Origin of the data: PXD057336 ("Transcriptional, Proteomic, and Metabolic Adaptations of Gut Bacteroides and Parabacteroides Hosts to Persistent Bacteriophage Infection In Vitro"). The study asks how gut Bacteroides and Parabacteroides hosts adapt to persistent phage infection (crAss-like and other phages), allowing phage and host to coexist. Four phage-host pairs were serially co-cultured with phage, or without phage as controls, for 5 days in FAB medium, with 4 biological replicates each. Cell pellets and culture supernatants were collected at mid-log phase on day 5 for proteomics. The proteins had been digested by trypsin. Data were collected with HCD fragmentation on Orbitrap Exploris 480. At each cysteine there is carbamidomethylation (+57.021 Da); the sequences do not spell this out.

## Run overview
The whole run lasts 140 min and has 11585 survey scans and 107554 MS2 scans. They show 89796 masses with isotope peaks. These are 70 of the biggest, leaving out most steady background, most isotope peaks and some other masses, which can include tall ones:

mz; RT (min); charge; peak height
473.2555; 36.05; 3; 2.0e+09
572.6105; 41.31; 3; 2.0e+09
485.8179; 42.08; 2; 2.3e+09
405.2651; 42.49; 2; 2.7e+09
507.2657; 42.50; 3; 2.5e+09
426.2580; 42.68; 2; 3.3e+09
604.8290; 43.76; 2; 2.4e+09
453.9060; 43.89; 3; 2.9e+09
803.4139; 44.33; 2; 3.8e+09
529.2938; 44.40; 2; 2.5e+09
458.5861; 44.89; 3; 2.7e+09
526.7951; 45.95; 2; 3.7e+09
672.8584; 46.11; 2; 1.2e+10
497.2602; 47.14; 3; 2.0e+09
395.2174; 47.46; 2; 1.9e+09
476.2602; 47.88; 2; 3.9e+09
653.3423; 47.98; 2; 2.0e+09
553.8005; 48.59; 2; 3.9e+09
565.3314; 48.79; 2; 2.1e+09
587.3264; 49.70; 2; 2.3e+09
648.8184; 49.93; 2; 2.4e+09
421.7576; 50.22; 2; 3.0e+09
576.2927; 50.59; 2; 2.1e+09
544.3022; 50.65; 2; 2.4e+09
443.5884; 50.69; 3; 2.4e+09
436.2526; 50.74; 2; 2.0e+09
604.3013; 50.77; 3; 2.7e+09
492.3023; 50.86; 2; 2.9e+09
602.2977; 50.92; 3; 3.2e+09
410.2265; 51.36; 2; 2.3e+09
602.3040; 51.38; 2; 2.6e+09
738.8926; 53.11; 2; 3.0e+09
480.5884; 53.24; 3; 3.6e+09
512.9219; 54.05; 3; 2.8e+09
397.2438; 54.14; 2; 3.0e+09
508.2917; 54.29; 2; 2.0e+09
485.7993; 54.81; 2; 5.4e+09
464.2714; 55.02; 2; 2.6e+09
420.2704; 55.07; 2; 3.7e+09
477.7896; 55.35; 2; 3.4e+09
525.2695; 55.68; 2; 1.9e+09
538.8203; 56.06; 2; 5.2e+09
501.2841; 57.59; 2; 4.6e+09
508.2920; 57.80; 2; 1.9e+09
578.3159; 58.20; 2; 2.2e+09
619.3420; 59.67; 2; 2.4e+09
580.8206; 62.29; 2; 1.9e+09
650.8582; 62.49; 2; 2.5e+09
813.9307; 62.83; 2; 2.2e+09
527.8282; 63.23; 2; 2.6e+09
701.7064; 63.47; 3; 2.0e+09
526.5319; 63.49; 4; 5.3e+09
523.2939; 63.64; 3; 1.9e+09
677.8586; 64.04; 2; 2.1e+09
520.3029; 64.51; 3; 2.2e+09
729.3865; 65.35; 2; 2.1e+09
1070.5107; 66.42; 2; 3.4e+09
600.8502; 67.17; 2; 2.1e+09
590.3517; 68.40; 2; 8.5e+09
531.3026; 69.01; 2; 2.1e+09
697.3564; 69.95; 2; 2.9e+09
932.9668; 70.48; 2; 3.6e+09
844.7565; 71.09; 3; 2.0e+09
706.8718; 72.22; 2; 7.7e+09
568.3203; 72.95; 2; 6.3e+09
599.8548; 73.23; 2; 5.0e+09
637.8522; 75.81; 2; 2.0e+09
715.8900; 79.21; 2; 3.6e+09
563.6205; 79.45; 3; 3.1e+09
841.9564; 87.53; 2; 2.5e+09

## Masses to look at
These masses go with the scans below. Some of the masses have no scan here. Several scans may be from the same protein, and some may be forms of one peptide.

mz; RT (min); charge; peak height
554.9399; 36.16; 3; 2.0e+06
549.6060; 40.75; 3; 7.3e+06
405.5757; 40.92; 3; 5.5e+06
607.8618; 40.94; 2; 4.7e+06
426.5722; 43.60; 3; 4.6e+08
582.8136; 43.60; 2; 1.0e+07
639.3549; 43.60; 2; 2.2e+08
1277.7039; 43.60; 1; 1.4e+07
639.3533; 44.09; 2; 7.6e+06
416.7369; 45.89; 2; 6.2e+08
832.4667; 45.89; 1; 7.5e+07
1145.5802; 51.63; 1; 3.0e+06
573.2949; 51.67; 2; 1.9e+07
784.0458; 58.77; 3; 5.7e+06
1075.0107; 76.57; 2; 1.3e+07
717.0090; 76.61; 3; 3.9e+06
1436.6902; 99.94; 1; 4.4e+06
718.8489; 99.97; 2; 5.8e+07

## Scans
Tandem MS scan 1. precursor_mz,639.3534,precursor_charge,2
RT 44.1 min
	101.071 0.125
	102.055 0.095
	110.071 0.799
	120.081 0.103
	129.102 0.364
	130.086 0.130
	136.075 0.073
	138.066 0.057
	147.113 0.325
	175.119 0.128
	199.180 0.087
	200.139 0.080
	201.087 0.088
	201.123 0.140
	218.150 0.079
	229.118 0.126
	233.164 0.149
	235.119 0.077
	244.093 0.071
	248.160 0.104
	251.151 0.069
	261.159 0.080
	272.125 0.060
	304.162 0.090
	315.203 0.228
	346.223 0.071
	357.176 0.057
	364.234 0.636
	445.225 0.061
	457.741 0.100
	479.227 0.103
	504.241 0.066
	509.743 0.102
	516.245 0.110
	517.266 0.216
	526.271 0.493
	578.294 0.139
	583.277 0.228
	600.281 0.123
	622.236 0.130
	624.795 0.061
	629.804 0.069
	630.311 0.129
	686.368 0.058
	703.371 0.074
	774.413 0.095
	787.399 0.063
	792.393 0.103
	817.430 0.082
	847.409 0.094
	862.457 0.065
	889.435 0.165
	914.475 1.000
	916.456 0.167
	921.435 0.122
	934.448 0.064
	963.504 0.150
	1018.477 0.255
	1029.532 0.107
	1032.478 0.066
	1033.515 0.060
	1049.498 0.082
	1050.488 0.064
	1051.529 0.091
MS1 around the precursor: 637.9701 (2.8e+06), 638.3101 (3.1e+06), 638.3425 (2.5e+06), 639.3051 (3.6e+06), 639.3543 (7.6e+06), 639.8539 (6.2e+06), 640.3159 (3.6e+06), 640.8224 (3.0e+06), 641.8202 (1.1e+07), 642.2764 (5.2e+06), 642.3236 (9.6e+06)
Peaks accounted for: 147.113 y1, 218.150 y2, 315.203 y3, 817.430 y7, 914.475 y8, 457.741 y8++, 1051.529 y9, 526.271 y9++, 364.234 b3, 963.504 b8, 129.102 y1-H2O, 130.086 y1-NH3, 200.139 y2-H2O, 201.123 y2-NH3, 1033.515 y9-H2O, 517.266 y9-H2O++, 346.223 b3-H2O, 199.180 a2, 235.119 HP internal, 251.151 LH internal, 600.281 PTCIQ internal, 101.071 imm(Q), 110.071 imm(H)
Proposed sequence: ILHPTCIQPAK
Assignment confidence: 0.99
Probable co-eluting peptide: IFEDAAKAEER, 2+, precursor 639.82. Ions: 175.119 y1, 261.159 b2, 304.162 y2, 504.241 y4, 703.371 y6, 774.413 y7, 889.435 y8, 1018.477 y9

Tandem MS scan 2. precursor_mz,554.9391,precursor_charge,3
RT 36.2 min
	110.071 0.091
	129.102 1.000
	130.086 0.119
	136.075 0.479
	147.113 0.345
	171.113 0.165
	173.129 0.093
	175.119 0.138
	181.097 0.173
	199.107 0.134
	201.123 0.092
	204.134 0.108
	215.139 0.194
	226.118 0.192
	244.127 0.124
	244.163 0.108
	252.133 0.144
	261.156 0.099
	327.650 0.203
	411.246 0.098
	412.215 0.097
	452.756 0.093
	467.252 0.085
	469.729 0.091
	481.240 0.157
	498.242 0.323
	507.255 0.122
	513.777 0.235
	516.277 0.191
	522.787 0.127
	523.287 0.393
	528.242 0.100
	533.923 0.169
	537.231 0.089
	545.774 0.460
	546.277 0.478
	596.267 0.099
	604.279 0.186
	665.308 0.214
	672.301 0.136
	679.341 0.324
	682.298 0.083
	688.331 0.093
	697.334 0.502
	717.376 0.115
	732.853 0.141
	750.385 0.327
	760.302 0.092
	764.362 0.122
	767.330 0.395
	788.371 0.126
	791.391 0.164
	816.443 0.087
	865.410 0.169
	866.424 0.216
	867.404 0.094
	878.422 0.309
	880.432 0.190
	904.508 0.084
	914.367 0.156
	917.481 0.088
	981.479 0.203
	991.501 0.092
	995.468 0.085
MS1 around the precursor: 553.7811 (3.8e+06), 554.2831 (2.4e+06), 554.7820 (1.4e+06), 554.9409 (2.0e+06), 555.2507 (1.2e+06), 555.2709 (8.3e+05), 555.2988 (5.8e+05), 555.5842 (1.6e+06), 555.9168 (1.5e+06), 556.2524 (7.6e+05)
Peaks accounted for: 147.113 y1, 204.134 y2, 791.391 y7, 878.422 y8, 991.501 y9, 697.334 y13++, 732.853 y14++, 199.107 b2, 672.301 b7, 129.102 y1-H2O, 130.086 y1-NH3, 688.331 y13-H2O++, 181.097 b2-H2O, 252.133 b3-H2O, 507.255 b6-H2O, 171.113 a2, 226.118 APG internal
Proposed sequence: PTAPGTM(+15.99)ISNDTEKGK
Assignment confidence: 0.85

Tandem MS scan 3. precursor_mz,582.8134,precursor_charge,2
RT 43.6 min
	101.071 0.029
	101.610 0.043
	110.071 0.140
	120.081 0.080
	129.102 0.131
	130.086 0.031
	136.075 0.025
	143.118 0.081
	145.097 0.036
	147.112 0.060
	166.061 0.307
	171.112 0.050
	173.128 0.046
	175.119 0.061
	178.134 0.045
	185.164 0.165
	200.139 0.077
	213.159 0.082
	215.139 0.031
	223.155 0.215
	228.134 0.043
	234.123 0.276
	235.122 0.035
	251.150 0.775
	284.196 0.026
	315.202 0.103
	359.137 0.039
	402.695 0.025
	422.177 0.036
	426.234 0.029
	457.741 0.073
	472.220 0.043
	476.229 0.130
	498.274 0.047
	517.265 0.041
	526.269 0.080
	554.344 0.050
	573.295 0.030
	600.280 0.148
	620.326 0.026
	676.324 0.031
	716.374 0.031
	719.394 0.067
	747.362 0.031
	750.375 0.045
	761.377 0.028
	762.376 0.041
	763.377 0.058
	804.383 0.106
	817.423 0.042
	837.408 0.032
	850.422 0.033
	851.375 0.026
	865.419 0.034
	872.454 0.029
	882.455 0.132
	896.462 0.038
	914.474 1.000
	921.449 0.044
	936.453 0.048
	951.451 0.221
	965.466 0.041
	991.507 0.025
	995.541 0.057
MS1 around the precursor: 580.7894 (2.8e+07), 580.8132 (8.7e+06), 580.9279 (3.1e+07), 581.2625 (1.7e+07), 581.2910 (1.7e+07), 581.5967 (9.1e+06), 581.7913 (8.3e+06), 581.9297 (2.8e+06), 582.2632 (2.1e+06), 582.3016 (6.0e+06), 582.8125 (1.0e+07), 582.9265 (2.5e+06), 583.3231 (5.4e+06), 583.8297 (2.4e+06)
Against scan 1, this peptide measures about 113.08 Da lighter. Recurring here: scan 1's y1, y3, y7, y8, y8++ and y9++. Moved by the same mass: that scan's b3 to 251.150 (b2 here), b8 to 850.422 (b7 here).
Peaks accounted for: 147.112 y1, 315.202 y3, 716.374 y6, 817.423 y7, 914.474 y8, 457.741 y8++, 526.269 y9++, 251.150 b2, 850.422 b7, 129.102 y1-H2O, 130.086 y1-NH3, 200.139 y2-H2O, 426.234 y4-NH3, 896.462 y8-H2O, 517.265 y9-H2O++, 223.155 a2, 359.137 PTC internal, 472.220 PTCI internal, 600.280 PTCIQ internal, 101.071 imm(Q), 110.071 imm(H)
Proposed sequence: LHPTCIQPAK
Assignment confidence: 0.99

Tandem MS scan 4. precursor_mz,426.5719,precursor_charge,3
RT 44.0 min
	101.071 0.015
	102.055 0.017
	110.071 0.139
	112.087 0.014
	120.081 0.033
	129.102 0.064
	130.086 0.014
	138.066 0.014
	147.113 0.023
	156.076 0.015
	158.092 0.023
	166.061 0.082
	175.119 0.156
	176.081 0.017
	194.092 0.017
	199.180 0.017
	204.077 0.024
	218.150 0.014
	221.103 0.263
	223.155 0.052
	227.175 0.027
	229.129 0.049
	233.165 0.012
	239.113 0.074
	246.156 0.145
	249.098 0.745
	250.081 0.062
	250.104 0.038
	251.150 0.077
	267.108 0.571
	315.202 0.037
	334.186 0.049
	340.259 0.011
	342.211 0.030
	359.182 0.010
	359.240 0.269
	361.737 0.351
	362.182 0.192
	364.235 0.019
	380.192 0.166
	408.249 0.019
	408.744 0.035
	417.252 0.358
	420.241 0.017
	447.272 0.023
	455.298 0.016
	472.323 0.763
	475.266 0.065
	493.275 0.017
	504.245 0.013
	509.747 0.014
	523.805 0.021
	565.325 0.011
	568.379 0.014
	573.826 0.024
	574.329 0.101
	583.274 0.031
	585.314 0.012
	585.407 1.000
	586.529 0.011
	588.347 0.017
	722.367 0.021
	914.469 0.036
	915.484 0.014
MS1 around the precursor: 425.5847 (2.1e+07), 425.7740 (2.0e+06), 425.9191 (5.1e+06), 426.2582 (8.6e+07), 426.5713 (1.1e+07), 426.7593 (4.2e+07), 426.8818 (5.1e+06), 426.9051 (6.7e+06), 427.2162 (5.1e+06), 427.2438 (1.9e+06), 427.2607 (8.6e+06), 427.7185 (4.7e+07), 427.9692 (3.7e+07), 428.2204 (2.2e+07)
The same neutral mass as scan 1, at another charge and at about the same time. Recurring here: that scan's b3, y1, y2, y3 and y8.
Peaks accounted for: 147.113 y1, 218.150 y2, 315.202 y3, 914.469 y8, 227.175 b2, 364.235 b3, 722.367 b6, 129.102 y1-H2O, 130.086 y1-NH3, 199.180 a2, 101.071 imm(Q), 110.071 imm(H)
Proposed sequence: ILHPTCIQPAK
Assignment confidence: 0.90
Probable co-eluting peptide: EHILLAR, 2+, precursor 426.26. Ions: 175.119 y1, 246.156 y2, 267.108 b2, 359.240 y3, 380.192 b3, 472.323 y4, 493.275 b4, 585.407 y5

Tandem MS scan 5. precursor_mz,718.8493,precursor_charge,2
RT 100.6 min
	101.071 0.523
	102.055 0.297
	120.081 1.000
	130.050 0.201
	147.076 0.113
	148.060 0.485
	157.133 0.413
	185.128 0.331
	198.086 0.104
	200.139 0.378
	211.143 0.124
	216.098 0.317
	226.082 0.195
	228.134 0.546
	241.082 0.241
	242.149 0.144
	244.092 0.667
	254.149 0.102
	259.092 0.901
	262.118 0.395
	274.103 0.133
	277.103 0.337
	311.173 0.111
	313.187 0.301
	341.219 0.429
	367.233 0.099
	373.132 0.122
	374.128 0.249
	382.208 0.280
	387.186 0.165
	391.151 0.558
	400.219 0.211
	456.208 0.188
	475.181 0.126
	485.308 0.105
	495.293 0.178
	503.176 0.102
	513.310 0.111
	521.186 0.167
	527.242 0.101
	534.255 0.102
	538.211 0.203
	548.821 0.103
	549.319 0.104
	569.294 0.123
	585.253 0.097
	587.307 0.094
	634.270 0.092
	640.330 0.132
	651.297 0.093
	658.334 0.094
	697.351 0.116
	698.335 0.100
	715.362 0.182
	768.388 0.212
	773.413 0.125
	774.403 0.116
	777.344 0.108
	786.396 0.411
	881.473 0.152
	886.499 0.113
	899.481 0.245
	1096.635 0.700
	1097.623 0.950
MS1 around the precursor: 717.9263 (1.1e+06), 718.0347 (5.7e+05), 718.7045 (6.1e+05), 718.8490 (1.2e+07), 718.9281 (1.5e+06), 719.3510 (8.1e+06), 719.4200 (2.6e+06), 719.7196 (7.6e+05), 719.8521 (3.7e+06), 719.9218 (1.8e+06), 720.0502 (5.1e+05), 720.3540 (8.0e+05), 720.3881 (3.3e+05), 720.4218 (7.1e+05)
Peaks accounted for: 148.060 y1, 277.103 y2, 538.211 y4, 651.297 y5, 185.128 b2, 313.187 b3, 400.219 b4, 715.362 b7, 786.396 b8, 899.481 b9, 130.050 y1-H2O, 259.092 y2-H2O, 373.132 y3-H2O, 521.186 y4-NH3, 634.270 y5-NH3, 382.208 b4-H2O, 495.293 b5-H2O, 697.351 b7-H2O, 698.335 b7-NH3, 768.388 b8-H2O, 881.473 b9-H2O, 157.133 a2, 198.086 QS-H2O internal, 216.098 QS internal, 226.082 NE-H2O internal, 242.149 LQ internal, 244.092 NE internal, 262.118 FN internal, 274.103 SDA internal, 387.186 LSDA internal, 101.071 imm(Q), 102.055 imm(E), 120.081 imm(F)
Proposed sequence: ALQSLSDALFNEE
Assignment confidence: 0.99

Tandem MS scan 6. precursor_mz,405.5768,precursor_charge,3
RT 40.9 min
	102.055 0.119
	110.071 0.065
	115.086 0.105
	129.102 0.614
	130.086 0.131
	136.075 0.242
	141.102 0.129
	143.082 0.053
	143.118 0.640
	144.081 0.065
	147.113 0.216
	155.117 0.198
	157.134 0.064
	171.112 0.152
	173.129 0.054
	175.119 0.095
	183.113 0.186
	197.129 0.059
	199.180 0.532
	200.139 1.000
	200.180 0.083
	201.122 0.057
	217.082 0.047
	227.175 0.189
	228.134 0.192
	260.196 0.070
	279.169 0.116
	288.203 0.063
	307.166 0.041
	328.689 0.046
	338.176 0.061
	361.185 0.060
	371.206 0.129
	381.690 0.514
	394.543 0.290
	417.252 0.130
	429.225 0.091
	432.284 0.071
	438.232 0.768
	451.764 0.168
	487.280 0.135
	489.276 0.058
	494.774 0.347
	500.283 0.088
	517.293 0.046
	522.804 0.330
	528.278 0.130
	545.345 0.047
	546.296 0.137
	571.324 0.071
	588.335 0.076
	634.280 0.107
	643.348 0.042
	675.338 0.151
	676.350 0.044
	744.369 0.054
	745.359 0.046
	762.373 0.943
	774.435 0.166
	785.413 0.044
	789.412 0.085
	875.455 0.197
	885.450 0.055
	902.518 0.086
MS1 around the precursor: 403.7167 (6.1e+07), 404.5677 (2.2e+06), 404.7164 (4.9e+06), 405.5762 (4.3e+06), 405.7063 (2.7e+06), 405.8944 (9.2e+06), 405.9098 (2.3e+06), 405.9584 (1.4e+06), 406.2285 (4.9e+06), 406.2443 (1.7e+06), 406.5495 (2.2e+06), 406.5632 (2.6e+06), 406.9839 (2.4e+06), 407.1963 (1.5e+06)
Peaks accounted for: 147.113 y1, 260.196 y2, 432.284 y4, 774.435 y7, 902.518 y8, 451.764 y8++, 487.280 y9++, 522.804 y10++, 171.112 b2, 129.102 y1-H2O, 130.086 y1-NH3, 143.118 a2
Proposed sequence: AVAAKDNITAIK
Assignment confidence: 0.99
Probable co-eluting peptide: NIILSEENRK, 3+, precursor 405.89. Ions: 228.134 b2, 417.252 y3, 546.296 y4, 675.338 y5, 762.373 y6, 875.455 y7

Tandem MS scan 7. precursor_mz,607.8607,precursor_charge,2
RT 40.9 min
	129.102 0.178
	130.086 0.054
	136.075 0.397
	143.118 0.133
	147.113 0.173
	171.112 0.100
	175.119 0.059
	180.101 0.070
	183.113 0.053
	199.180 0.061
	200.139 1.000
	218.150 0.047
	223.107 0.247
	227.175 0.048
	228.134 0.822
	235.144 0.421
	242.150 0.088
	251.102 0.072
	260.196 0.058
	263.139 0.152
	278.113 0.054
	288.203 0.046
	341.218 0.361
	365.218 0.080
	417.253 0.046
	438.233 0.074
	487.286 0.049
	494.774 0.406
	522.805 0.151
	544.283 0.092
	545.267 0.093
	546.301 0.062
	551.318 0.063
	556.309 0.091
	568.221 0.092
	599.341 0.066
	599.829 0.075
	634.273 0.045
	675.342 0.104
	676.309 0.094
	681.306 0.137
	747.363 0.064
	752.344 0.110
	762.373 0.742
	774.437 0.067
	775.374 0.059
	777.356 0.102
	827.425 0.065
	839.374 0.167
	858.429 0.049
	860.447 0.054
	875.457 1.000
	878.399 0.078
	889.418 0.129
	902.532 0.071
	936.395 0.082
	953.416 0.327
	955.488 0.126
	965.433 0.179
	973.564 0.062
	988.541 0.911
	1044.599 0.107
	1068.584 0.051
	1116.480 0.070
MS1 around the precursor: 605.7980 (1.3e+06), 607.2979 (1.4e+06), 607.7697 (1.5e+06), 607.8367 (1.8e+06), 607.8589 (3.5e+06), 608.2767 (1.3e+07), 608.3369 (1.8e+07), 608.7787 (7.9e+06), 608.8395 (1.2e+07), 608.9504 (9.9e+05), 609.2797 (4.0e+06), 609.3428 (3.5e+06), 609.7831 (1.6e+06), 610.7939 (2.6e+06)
The same neutral mass as scan 6, at another charge and at about the same time. Shared peaks include scan 6's b2, y1, y2, y7, y8, y9++ and y10++.
Peaks accounted for: 147.113 y1, 260.196 y2, 774.437 y7, 902.532 y8, 973.564 y9, 487.286 y9++, 1044.599 y10, 522.805 y10++, 171.112 b2, 242.150 b3, 556.309 b6, 129.102 y1-H2O, 130.086 y1-NH3, 143.118 a2, 599.341 prec-NH3++
Proposed sequence: AVAAKDNITAIK
Assignment confidence: 0.90
Probable co-eluting peptide: VYNSALNM(+15.99)CK, 2+, precursor 608.28. Ions: 263.139 b2, 568.221 y4, 681.306 y5, 752.344 y6, 762.373 b7, 839.374 y7, 953.416 y8, 1116.480 y9

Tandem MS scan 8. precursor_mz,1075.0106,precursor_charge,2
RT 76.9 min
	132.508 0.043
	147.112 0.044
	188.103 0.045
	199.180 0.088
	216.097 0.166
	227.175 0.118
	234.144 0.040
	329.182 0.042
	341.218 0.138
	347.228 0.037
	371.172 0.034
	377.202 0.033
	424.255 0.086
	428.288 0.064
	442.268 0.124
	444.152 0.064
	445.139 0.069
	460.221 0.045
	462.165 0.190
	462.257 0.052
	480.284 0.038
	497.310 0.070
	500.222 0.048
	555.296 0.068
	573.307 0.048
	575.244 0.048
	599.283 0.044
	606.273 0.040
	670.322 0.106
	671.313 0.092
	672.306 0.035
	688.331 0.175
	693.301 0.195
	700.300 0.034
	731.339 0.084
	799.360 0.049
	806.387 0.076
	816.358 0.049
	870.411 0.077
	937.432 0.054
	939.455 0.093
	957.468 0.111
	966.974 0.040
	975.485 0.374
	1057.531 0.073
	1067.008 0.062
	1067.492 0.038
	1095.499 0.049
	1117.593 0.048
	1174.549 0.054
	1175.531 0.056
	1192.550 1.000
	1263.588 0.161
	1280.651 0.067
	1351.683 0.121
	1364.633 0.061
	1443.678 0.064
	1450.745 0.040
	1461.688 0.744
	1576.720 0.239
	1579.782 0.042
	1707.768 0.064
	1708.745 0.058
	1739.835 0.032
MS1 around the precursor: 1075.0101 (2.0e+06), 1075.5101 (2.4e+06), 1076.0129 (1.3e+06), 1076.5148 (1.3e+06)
Peaks accounted for: 147.112 y1, 377.202 y3, 606.273 y5, 693.301 y6, 806.387 y7, 937.432 y8, 1095.499 y10, 1192.550 y11, 1263.588 y12, 1364.633 y13, 1461.688 y14, 731.339 y14++, 1576.720 y15, 1707.768 y16, 227.175 b2, 341.218 b3, 442.268 b4, 573.307 b5, 688.331 b6, 957.468 b9, 1174.549 y11-H2O, 1175.531 y11-NH3, 1443.678 y14-H2O, 424.255 b4-H2O, 555.296 b5-H2O, 670.322 b6-H2O, 671.313 b6-NH3, 939.455 b9-H2O, 199.180 a2, 188.103 NT-CO internal, 216.097 NT internal, 329.182 LNT internal, 460.221 LNTM internal, 462.165 NTMD internal
Proposed sequence: LLNTMDPTAPGTMISNDTEK
Assignment confidence: 0.99

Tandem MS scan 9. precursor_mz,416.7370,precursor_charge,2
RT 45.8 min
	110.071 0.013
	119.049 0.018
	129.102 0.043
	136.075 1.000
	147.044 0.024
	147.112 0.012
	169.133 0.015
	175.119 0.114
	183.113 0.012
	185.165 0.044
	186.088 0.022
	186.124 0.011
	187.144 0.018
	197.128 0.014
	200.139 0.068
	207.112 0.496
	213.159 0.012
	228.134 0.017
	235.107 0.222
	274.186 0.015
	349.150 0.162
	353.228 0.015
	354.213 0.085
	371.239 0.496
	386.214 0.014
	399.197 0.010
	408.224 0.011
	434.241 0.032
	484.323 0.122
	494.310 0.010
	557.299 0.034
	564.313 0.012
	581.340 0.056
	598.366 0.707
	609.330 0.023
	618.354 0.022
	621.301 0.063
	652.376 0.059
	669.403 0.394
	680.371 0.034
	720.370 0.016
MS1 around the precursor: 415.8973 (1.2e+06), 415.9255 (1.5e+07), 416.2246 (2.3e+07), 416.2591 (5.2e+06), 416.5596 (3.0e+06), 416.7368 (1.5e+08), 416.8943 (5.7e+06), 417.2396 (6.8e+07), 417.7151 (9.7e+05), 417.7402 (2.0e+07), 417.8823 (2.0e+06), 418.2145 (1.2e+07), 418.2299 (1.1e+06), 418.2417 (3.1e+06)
Peaks accounted for: 175.119 y1, 274.186 y2, 371.239 y3, 484.323 y4, 598.366 y5, 669.403 y6, 235.107 b2, 349.150 b3, 353.228 y3-H2O, 354.213 y3-NH3, 581.340 y5-NH3, 652.376 y6-NH3, 207.112 a2, 408.224 prec-NH3++, 169.133 PV-CO internal, 186.088 AN internal, 197.128 PV internal, 200.139 NI-CO internal, 228.134 NI internal, 136.075 imm(Y)
Proposed sequence: YANIPVR
Assignment confidence: 0.99

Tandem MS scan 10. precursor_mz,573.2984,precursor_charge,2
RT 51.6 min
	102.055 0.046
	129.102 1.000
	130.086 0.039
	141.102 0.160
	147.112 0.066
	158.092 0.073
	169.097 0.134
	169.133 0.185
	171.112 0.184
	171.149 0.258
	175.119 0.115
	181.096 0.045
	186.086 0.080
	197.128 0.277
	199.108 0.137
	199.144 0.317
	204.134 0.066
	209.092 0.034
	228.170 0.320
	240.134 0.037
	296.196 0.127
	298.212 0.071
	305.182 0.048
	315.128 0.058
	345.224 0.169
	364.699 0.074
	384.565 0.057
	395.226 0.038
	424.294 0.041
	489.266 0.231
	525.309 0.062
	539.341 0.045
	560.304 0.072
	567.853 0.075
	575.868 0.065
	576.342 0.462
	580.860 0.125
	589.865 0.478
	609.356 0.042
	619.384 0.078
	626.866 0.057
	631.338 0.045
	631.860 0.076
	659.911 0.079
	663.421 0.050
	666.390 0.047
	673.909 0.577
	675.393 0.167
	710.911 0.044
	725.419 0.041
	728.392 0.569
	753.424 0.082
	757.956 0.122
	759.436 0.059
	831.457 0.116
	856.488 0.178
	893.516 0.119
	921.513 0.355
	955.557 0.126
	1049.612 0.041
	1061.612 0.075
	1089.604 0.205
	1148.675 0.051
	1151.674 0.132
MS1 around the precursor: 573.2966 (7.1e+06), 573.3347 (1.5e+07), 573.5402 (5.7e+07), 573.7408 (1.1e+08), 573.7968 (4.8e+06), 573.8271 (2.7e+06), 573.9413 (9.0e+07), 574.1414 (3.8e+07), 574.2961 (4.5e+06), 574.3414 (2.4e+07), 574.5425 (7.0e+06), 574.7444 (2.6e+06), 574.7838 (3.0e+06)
Peaks accounted for: 147.112 y1, 619.384 y5, 831.457 y7, 186.086 b2, 315.128 b3, 129.102 y1-H2O, 130.086 y1-NH3, 158.092 a2, 102.055 imm(E)
Proposed sequence: NAEPDPVYIK
Assignment confidence: 0.90
Probable co-eluting peptide: VVVKPVTRPTTPAPAPTPVVKPAAPSTGK, 5+, precursor 573.54. Ions: 199.144 b2, 204.134 y2, 298.212 b3, 305.182 y3, 489.266 y5, 560.304 y6, 631.338 y7, 728.392 y8, 856.488 y9, 955.557 y10, 1151.674 y12

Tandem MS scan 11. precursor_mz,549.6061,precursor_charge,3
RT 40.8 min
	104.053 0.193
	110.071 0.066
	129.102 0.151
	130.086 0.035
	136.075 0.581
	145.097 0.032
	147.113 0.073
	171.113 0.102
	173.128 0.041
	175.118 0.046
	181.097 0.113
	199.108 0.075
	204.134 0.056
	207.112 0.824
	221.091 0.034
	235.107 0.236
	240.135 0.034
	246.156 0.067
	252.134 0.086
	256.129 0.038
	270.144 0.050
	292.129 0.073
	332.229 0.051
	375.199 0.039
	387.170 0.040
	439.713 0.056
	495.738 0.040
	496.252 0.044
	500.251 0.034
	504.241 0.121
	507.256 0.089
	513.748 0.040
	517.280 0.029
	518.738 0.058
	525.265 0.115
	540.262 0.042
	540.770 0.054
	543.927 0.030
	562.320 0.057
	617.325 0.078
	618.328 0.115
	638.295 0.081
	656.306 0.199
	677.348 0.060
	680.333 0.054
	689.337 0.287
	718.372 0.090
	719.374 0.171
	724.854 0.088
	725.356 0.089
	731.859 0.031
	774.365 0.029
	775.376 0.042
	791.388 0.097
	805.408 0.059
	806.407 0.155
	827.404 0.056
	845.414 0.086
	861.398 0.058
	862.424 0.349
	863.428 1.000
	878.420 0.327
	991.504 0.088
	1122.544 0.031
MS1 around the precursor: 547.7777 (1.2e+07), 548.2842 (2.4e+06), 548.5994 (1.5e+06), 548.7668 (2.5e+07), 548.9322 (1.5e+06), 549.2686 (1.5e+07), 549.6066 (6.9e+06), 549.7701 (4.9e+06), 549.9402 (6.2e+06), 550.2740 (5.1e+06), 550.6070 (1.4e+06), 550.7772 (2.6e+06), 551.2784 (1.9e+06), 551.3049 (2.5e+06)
Against scan 2, the neutral mass is about 16.00 Da lighter. The peaks in common include scan 2's b2, y1, y2, y7, y8 and y9. Moved by the same mass, divided by the ion's charge: that scan's b7 to 656.306, y13++ to 689.337, y14++ to 724.854.
Peaks accounted for: 147.113 y1, 204.134 y2, 332.229 y3, 562.320 y5, 677.348 y6, 791.388 y7, 878.420 y8, 439.713 y8++, 991.504 y9, 496.252 y9++, 1122.544 y10, 689.337 y13++, 724.854 y14++, 775.376 y15++, 199.108 b2, 270.144 b3, 525.265 b6, 656.306 b7, 129.102 y1-H2O, 130.086 y1-NH3, 774.365 y7-NH3, 861.398 y8-NH3, 680.333 y13-H2O++, 181.097 b2-H2O, 252.134 b3-H2O, 507.256 b6-H2O, 638.295 b7-H2O, 171.113 a2, 543.927 prec-NH3+++, 256.129 PGT internal, 387.170 PGTM internal, 500.251 PGTMI internal, 104.053 imm(M), 725.356 y14++ isotope
Proposed sequence: PTAPGTMISNDTEKGK
Assignment confidence: 0.99

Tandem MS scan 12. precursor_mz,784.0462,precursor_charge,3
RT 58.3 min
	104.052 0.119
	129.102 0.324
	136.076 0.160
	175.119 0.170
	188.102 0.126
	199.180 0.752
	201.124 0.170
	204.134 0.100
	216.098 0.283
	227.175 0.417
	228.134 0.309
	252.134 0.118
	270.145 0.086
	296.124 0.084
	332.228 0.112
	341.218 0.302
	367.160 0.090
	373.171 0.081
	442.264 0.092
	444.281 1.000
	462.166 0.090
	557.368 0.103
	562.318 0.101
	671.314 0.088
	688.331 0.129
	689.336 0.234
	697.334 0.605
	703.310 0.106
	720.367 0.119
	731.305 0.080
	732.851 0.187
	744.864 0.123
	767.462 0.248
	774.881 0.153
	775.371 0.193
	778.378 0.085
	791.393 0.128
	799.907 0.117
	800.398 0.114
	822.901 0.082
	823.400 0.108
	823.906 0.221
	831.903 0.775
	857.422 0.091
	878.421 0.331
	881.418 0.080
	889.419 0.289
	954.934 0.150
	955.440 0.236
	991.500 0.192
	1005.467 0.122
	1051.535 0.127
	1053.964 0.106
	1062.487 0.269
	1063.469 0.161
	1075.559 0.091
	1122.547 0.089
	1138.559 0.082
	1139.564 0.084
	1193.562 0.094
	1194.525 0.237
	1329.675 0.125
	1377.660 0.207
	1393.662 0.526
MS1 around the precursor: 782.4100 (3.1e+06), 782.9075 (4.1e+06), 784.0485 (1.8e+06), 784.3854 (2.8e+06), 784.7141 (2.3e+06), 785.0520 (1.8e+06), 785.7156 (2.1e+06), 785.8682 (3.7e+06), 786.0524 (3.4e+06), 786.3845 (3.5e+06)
Compared with scan 2, the neutral mass is about 687.32 Da heavier. The peaks in common include scan 2's y2, y7, y8, y9, y13++ and y14++.
Peaks accounted for: 204.134 y2, 332.228 y3, 562.318 y5, 791.393 y7, 878.421 y8, 991.500 y9, 1393.662 y13, 697.334 y13++, 732.851 y14++, 831.903 y16++, 889.419 y17++, 954.934 y18++, 1005.467 y19++, 1062.487 y20++, 227.175 b2, 341.218 b3, 442.264 b4, 688.331 b6, 129.102 y1-H2O, 799.907 y16-CH4SO++, 822.901 y16-H2O++, 857.422 y17-CH4SO++, 1053.964 y20-NH3++, 199.180 a2, 778.378 prec-NH3+++, 188.102 NT-CO internal, 201.124 IS internal, 216.098 NT internal, 228.134 LN internal, 252.134 PTA-H2O internal, 270.145 PTA internal, 462.166 NTMD internal, 104.052 imm(M), 823.400 y16-H2O++ isotope, 955.440 y18++ isotope
Proposed sequence: LLNTMDPTAPGTM(+15.99)ISNDTEKGK
Assignment confidence: 0.95

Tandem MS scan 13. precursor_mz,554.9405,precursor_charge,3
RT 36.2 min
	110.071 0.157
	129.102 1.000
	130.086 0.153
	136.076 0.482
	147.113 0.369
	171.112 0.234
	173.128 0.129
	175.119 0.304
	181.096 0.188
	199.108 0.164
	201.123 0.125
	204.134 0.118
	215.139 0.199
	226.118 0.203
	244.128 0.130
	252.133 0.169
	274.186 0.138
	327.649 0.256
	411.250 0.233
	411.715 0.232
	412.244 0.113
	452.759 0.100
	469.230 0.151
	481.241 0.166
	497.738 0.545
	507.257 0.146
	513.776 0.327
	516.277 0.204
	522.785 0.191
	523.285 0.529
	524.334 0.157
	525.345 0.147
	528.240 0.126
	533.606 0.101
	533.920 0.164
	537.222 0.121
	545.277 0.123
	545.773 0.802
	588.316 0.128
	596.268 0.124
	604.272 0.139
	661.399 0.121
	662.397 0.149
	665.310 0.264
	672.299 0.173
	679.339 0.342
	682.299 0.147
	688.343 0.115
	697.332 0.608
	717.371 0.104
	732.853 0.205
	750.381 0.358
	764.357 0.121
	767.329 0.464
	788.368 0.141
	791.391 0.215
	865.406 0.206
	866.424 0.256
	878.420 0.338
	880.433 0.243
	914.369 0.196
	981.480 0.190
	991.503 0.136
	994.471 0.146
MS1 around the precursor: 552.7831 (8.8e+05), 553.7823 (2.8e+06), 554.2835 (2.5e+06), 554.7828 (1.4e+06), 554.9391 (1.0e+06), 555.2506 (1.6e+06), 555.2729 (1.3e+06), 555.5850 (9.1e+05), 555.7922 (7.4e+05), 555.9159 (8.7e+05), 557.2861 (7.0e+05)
The same precursor as scan 2 and at about the same time. Recurring here: that scan's b7, y1, y2, y7, y8, y9, y13++ and y14++.
Peaks accounted for: 147.113 y1, 204.134 y2, 791.391 y7, 878.420 y8, 991.503 y9, 697.332 y13++, 732.853 y14++, 199.108 b2, 672.299 b7, 129.102 y1-H2O, 130.086 y1-NH3, 181.096 b2-H2O, 252.133 b3-H2O, 507.257 b6-H2O, 171.112 a2, 533.606 prec-CH4SO+++, 226.118 APG internal
Proposed sequence: PTAPGTM(+15.99)ISNDTEKGK
Assignment confidence: 0.85

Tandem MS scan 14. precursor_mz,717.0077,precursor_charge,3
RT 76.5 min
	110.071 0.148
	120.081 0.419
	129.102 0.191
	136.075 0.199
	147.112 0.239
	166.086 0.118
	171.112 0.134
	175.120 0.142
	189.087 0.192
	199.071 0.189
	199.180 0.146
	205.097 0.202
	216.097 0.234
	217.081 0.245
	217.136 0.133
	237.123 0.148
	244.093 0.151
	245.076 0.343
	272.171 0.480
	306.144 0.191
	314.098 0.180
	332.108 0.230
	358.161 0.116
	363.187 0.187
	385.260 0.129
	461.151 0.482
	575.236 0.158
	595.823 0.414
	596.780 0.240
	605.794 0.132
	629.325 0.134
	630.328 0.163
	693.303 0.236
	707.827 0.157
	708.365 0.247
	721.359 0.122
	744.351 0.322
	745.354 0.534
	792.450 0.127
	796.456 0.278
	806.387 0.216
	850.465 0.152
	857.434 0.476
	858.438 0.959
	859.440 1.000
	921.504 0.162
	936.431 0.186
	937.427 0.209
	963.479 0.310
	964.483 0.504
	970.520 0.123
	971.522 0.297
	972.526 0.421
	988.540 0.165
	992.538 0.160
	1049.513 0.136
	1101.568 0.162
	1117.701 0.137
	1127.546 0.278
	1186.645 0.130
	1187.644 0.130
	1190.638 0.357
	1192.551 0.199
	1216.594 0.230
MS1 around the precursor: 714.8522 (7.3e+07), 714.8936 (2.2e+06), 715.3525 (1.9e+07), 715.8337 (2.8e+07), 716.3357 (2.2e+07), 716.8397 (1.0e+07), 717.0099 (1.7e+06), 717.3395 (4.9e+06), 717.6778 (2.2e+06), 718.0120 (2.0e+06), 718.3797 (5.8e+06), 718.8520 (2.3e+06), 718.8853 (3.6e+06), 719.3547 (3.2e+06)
The same neutral mass as scan 8, in a different charge state and at about the same time. Shared peaks include that scan's y1, y6, y7, y8 and y11.
Peaks accounted for: 147.112 y1, 693.303 y6, 806.387 y7, 937.427 y8, 1192.551 y11, 596.780 y11++, 129.102 y1-H2O, 199.180 a2
Proposed sequence: LLNTMDPTAPGTMISNDTEK
Assignment confidence: 0.90
Probable co-eluting peptide: DTDEILDEDIPR, 2+, precursor 715.83. Ions: 175.120 y1, 217.081 b2, 272.171 y2, 332.108 b3, 461.151 b4, 629.325 y5, 744.351 y6, 857.434 y7, 970.520 y8

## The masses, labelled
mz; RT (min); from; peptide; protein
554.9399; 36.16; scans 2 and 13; PTAPGTM(+15.99)ISNDTEKGK; Aspartokinase (A0A412PB61)
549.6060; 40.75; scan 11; PTAPGTMISNDTEKGK; Aspartokinase (A0A412PB61)
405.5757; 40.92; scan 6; AVAAKDNITAIK; Aspartokinase (A0A412PB61)
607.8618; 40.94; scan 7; AVAAKDNITAIK; Aspartokinase (A0A412PB61)
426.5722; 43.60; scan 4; ILHPTCIQPAK; Aspartokinase (A0A412PB61)
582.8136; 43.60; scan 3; LHPTCIQPAK; Aspartokinase (A0A412PB61)
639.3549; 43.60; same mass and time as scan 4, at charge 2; ILHPTCIQPAK; Aspartokinase (A0A412PB61)
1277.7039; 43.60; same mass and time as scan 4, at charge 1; ILHPTCIQPAK; Aspartokinase (A0A412PB61)
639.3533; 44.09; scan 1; ILHPTCIQPAK; Aspartokinase (A0A412PB61)
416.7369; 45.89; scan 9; YANIPVR; Aspartokinase (A0A412PB61)
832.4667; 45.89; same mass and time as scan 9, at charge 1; YANIPVR; Aspartokinase (A0A412PB61)
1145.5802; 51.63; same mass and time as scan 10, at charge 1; NAEPDPVYIK; Aspartokinase (A0A412PB61)
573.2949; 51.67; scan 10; NAEPDPVYIK; Aspartokinase (A0A412PB61)
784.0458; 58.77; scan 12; LLNTMDPTAPGTM(+15.99)ISNDTEKGK; Aspartokinase (A0A412PB61)
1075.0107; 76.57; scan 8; LLNTMDPTAPGTMISNDTEK; Aspartokinase (A0A412PB61)
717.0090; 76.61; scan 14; LLNTMDPTAPGTMISNDTEK; Aspartokinase (A0A412PB61)
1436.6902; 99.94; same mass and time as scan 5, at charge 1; ALQSLSDALFNEE; Aspartokinase (A0A412PB61)
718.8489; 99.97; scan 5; ALQSLSDALFNEE; Aspartokinase (A0A412PB61)

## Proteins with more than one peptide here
- Scans 1, 2, 3, 4, 5, 6, 7, 8, 9, 10, 11, 12, 13 and 14: 9 peptides of Aspartokinase (DWX27_07675, A0A412PB61, Bacteroides intestinalis). These scans cover residues 151-160, 255-294, 297-308 and 427-439 of its 439 residues.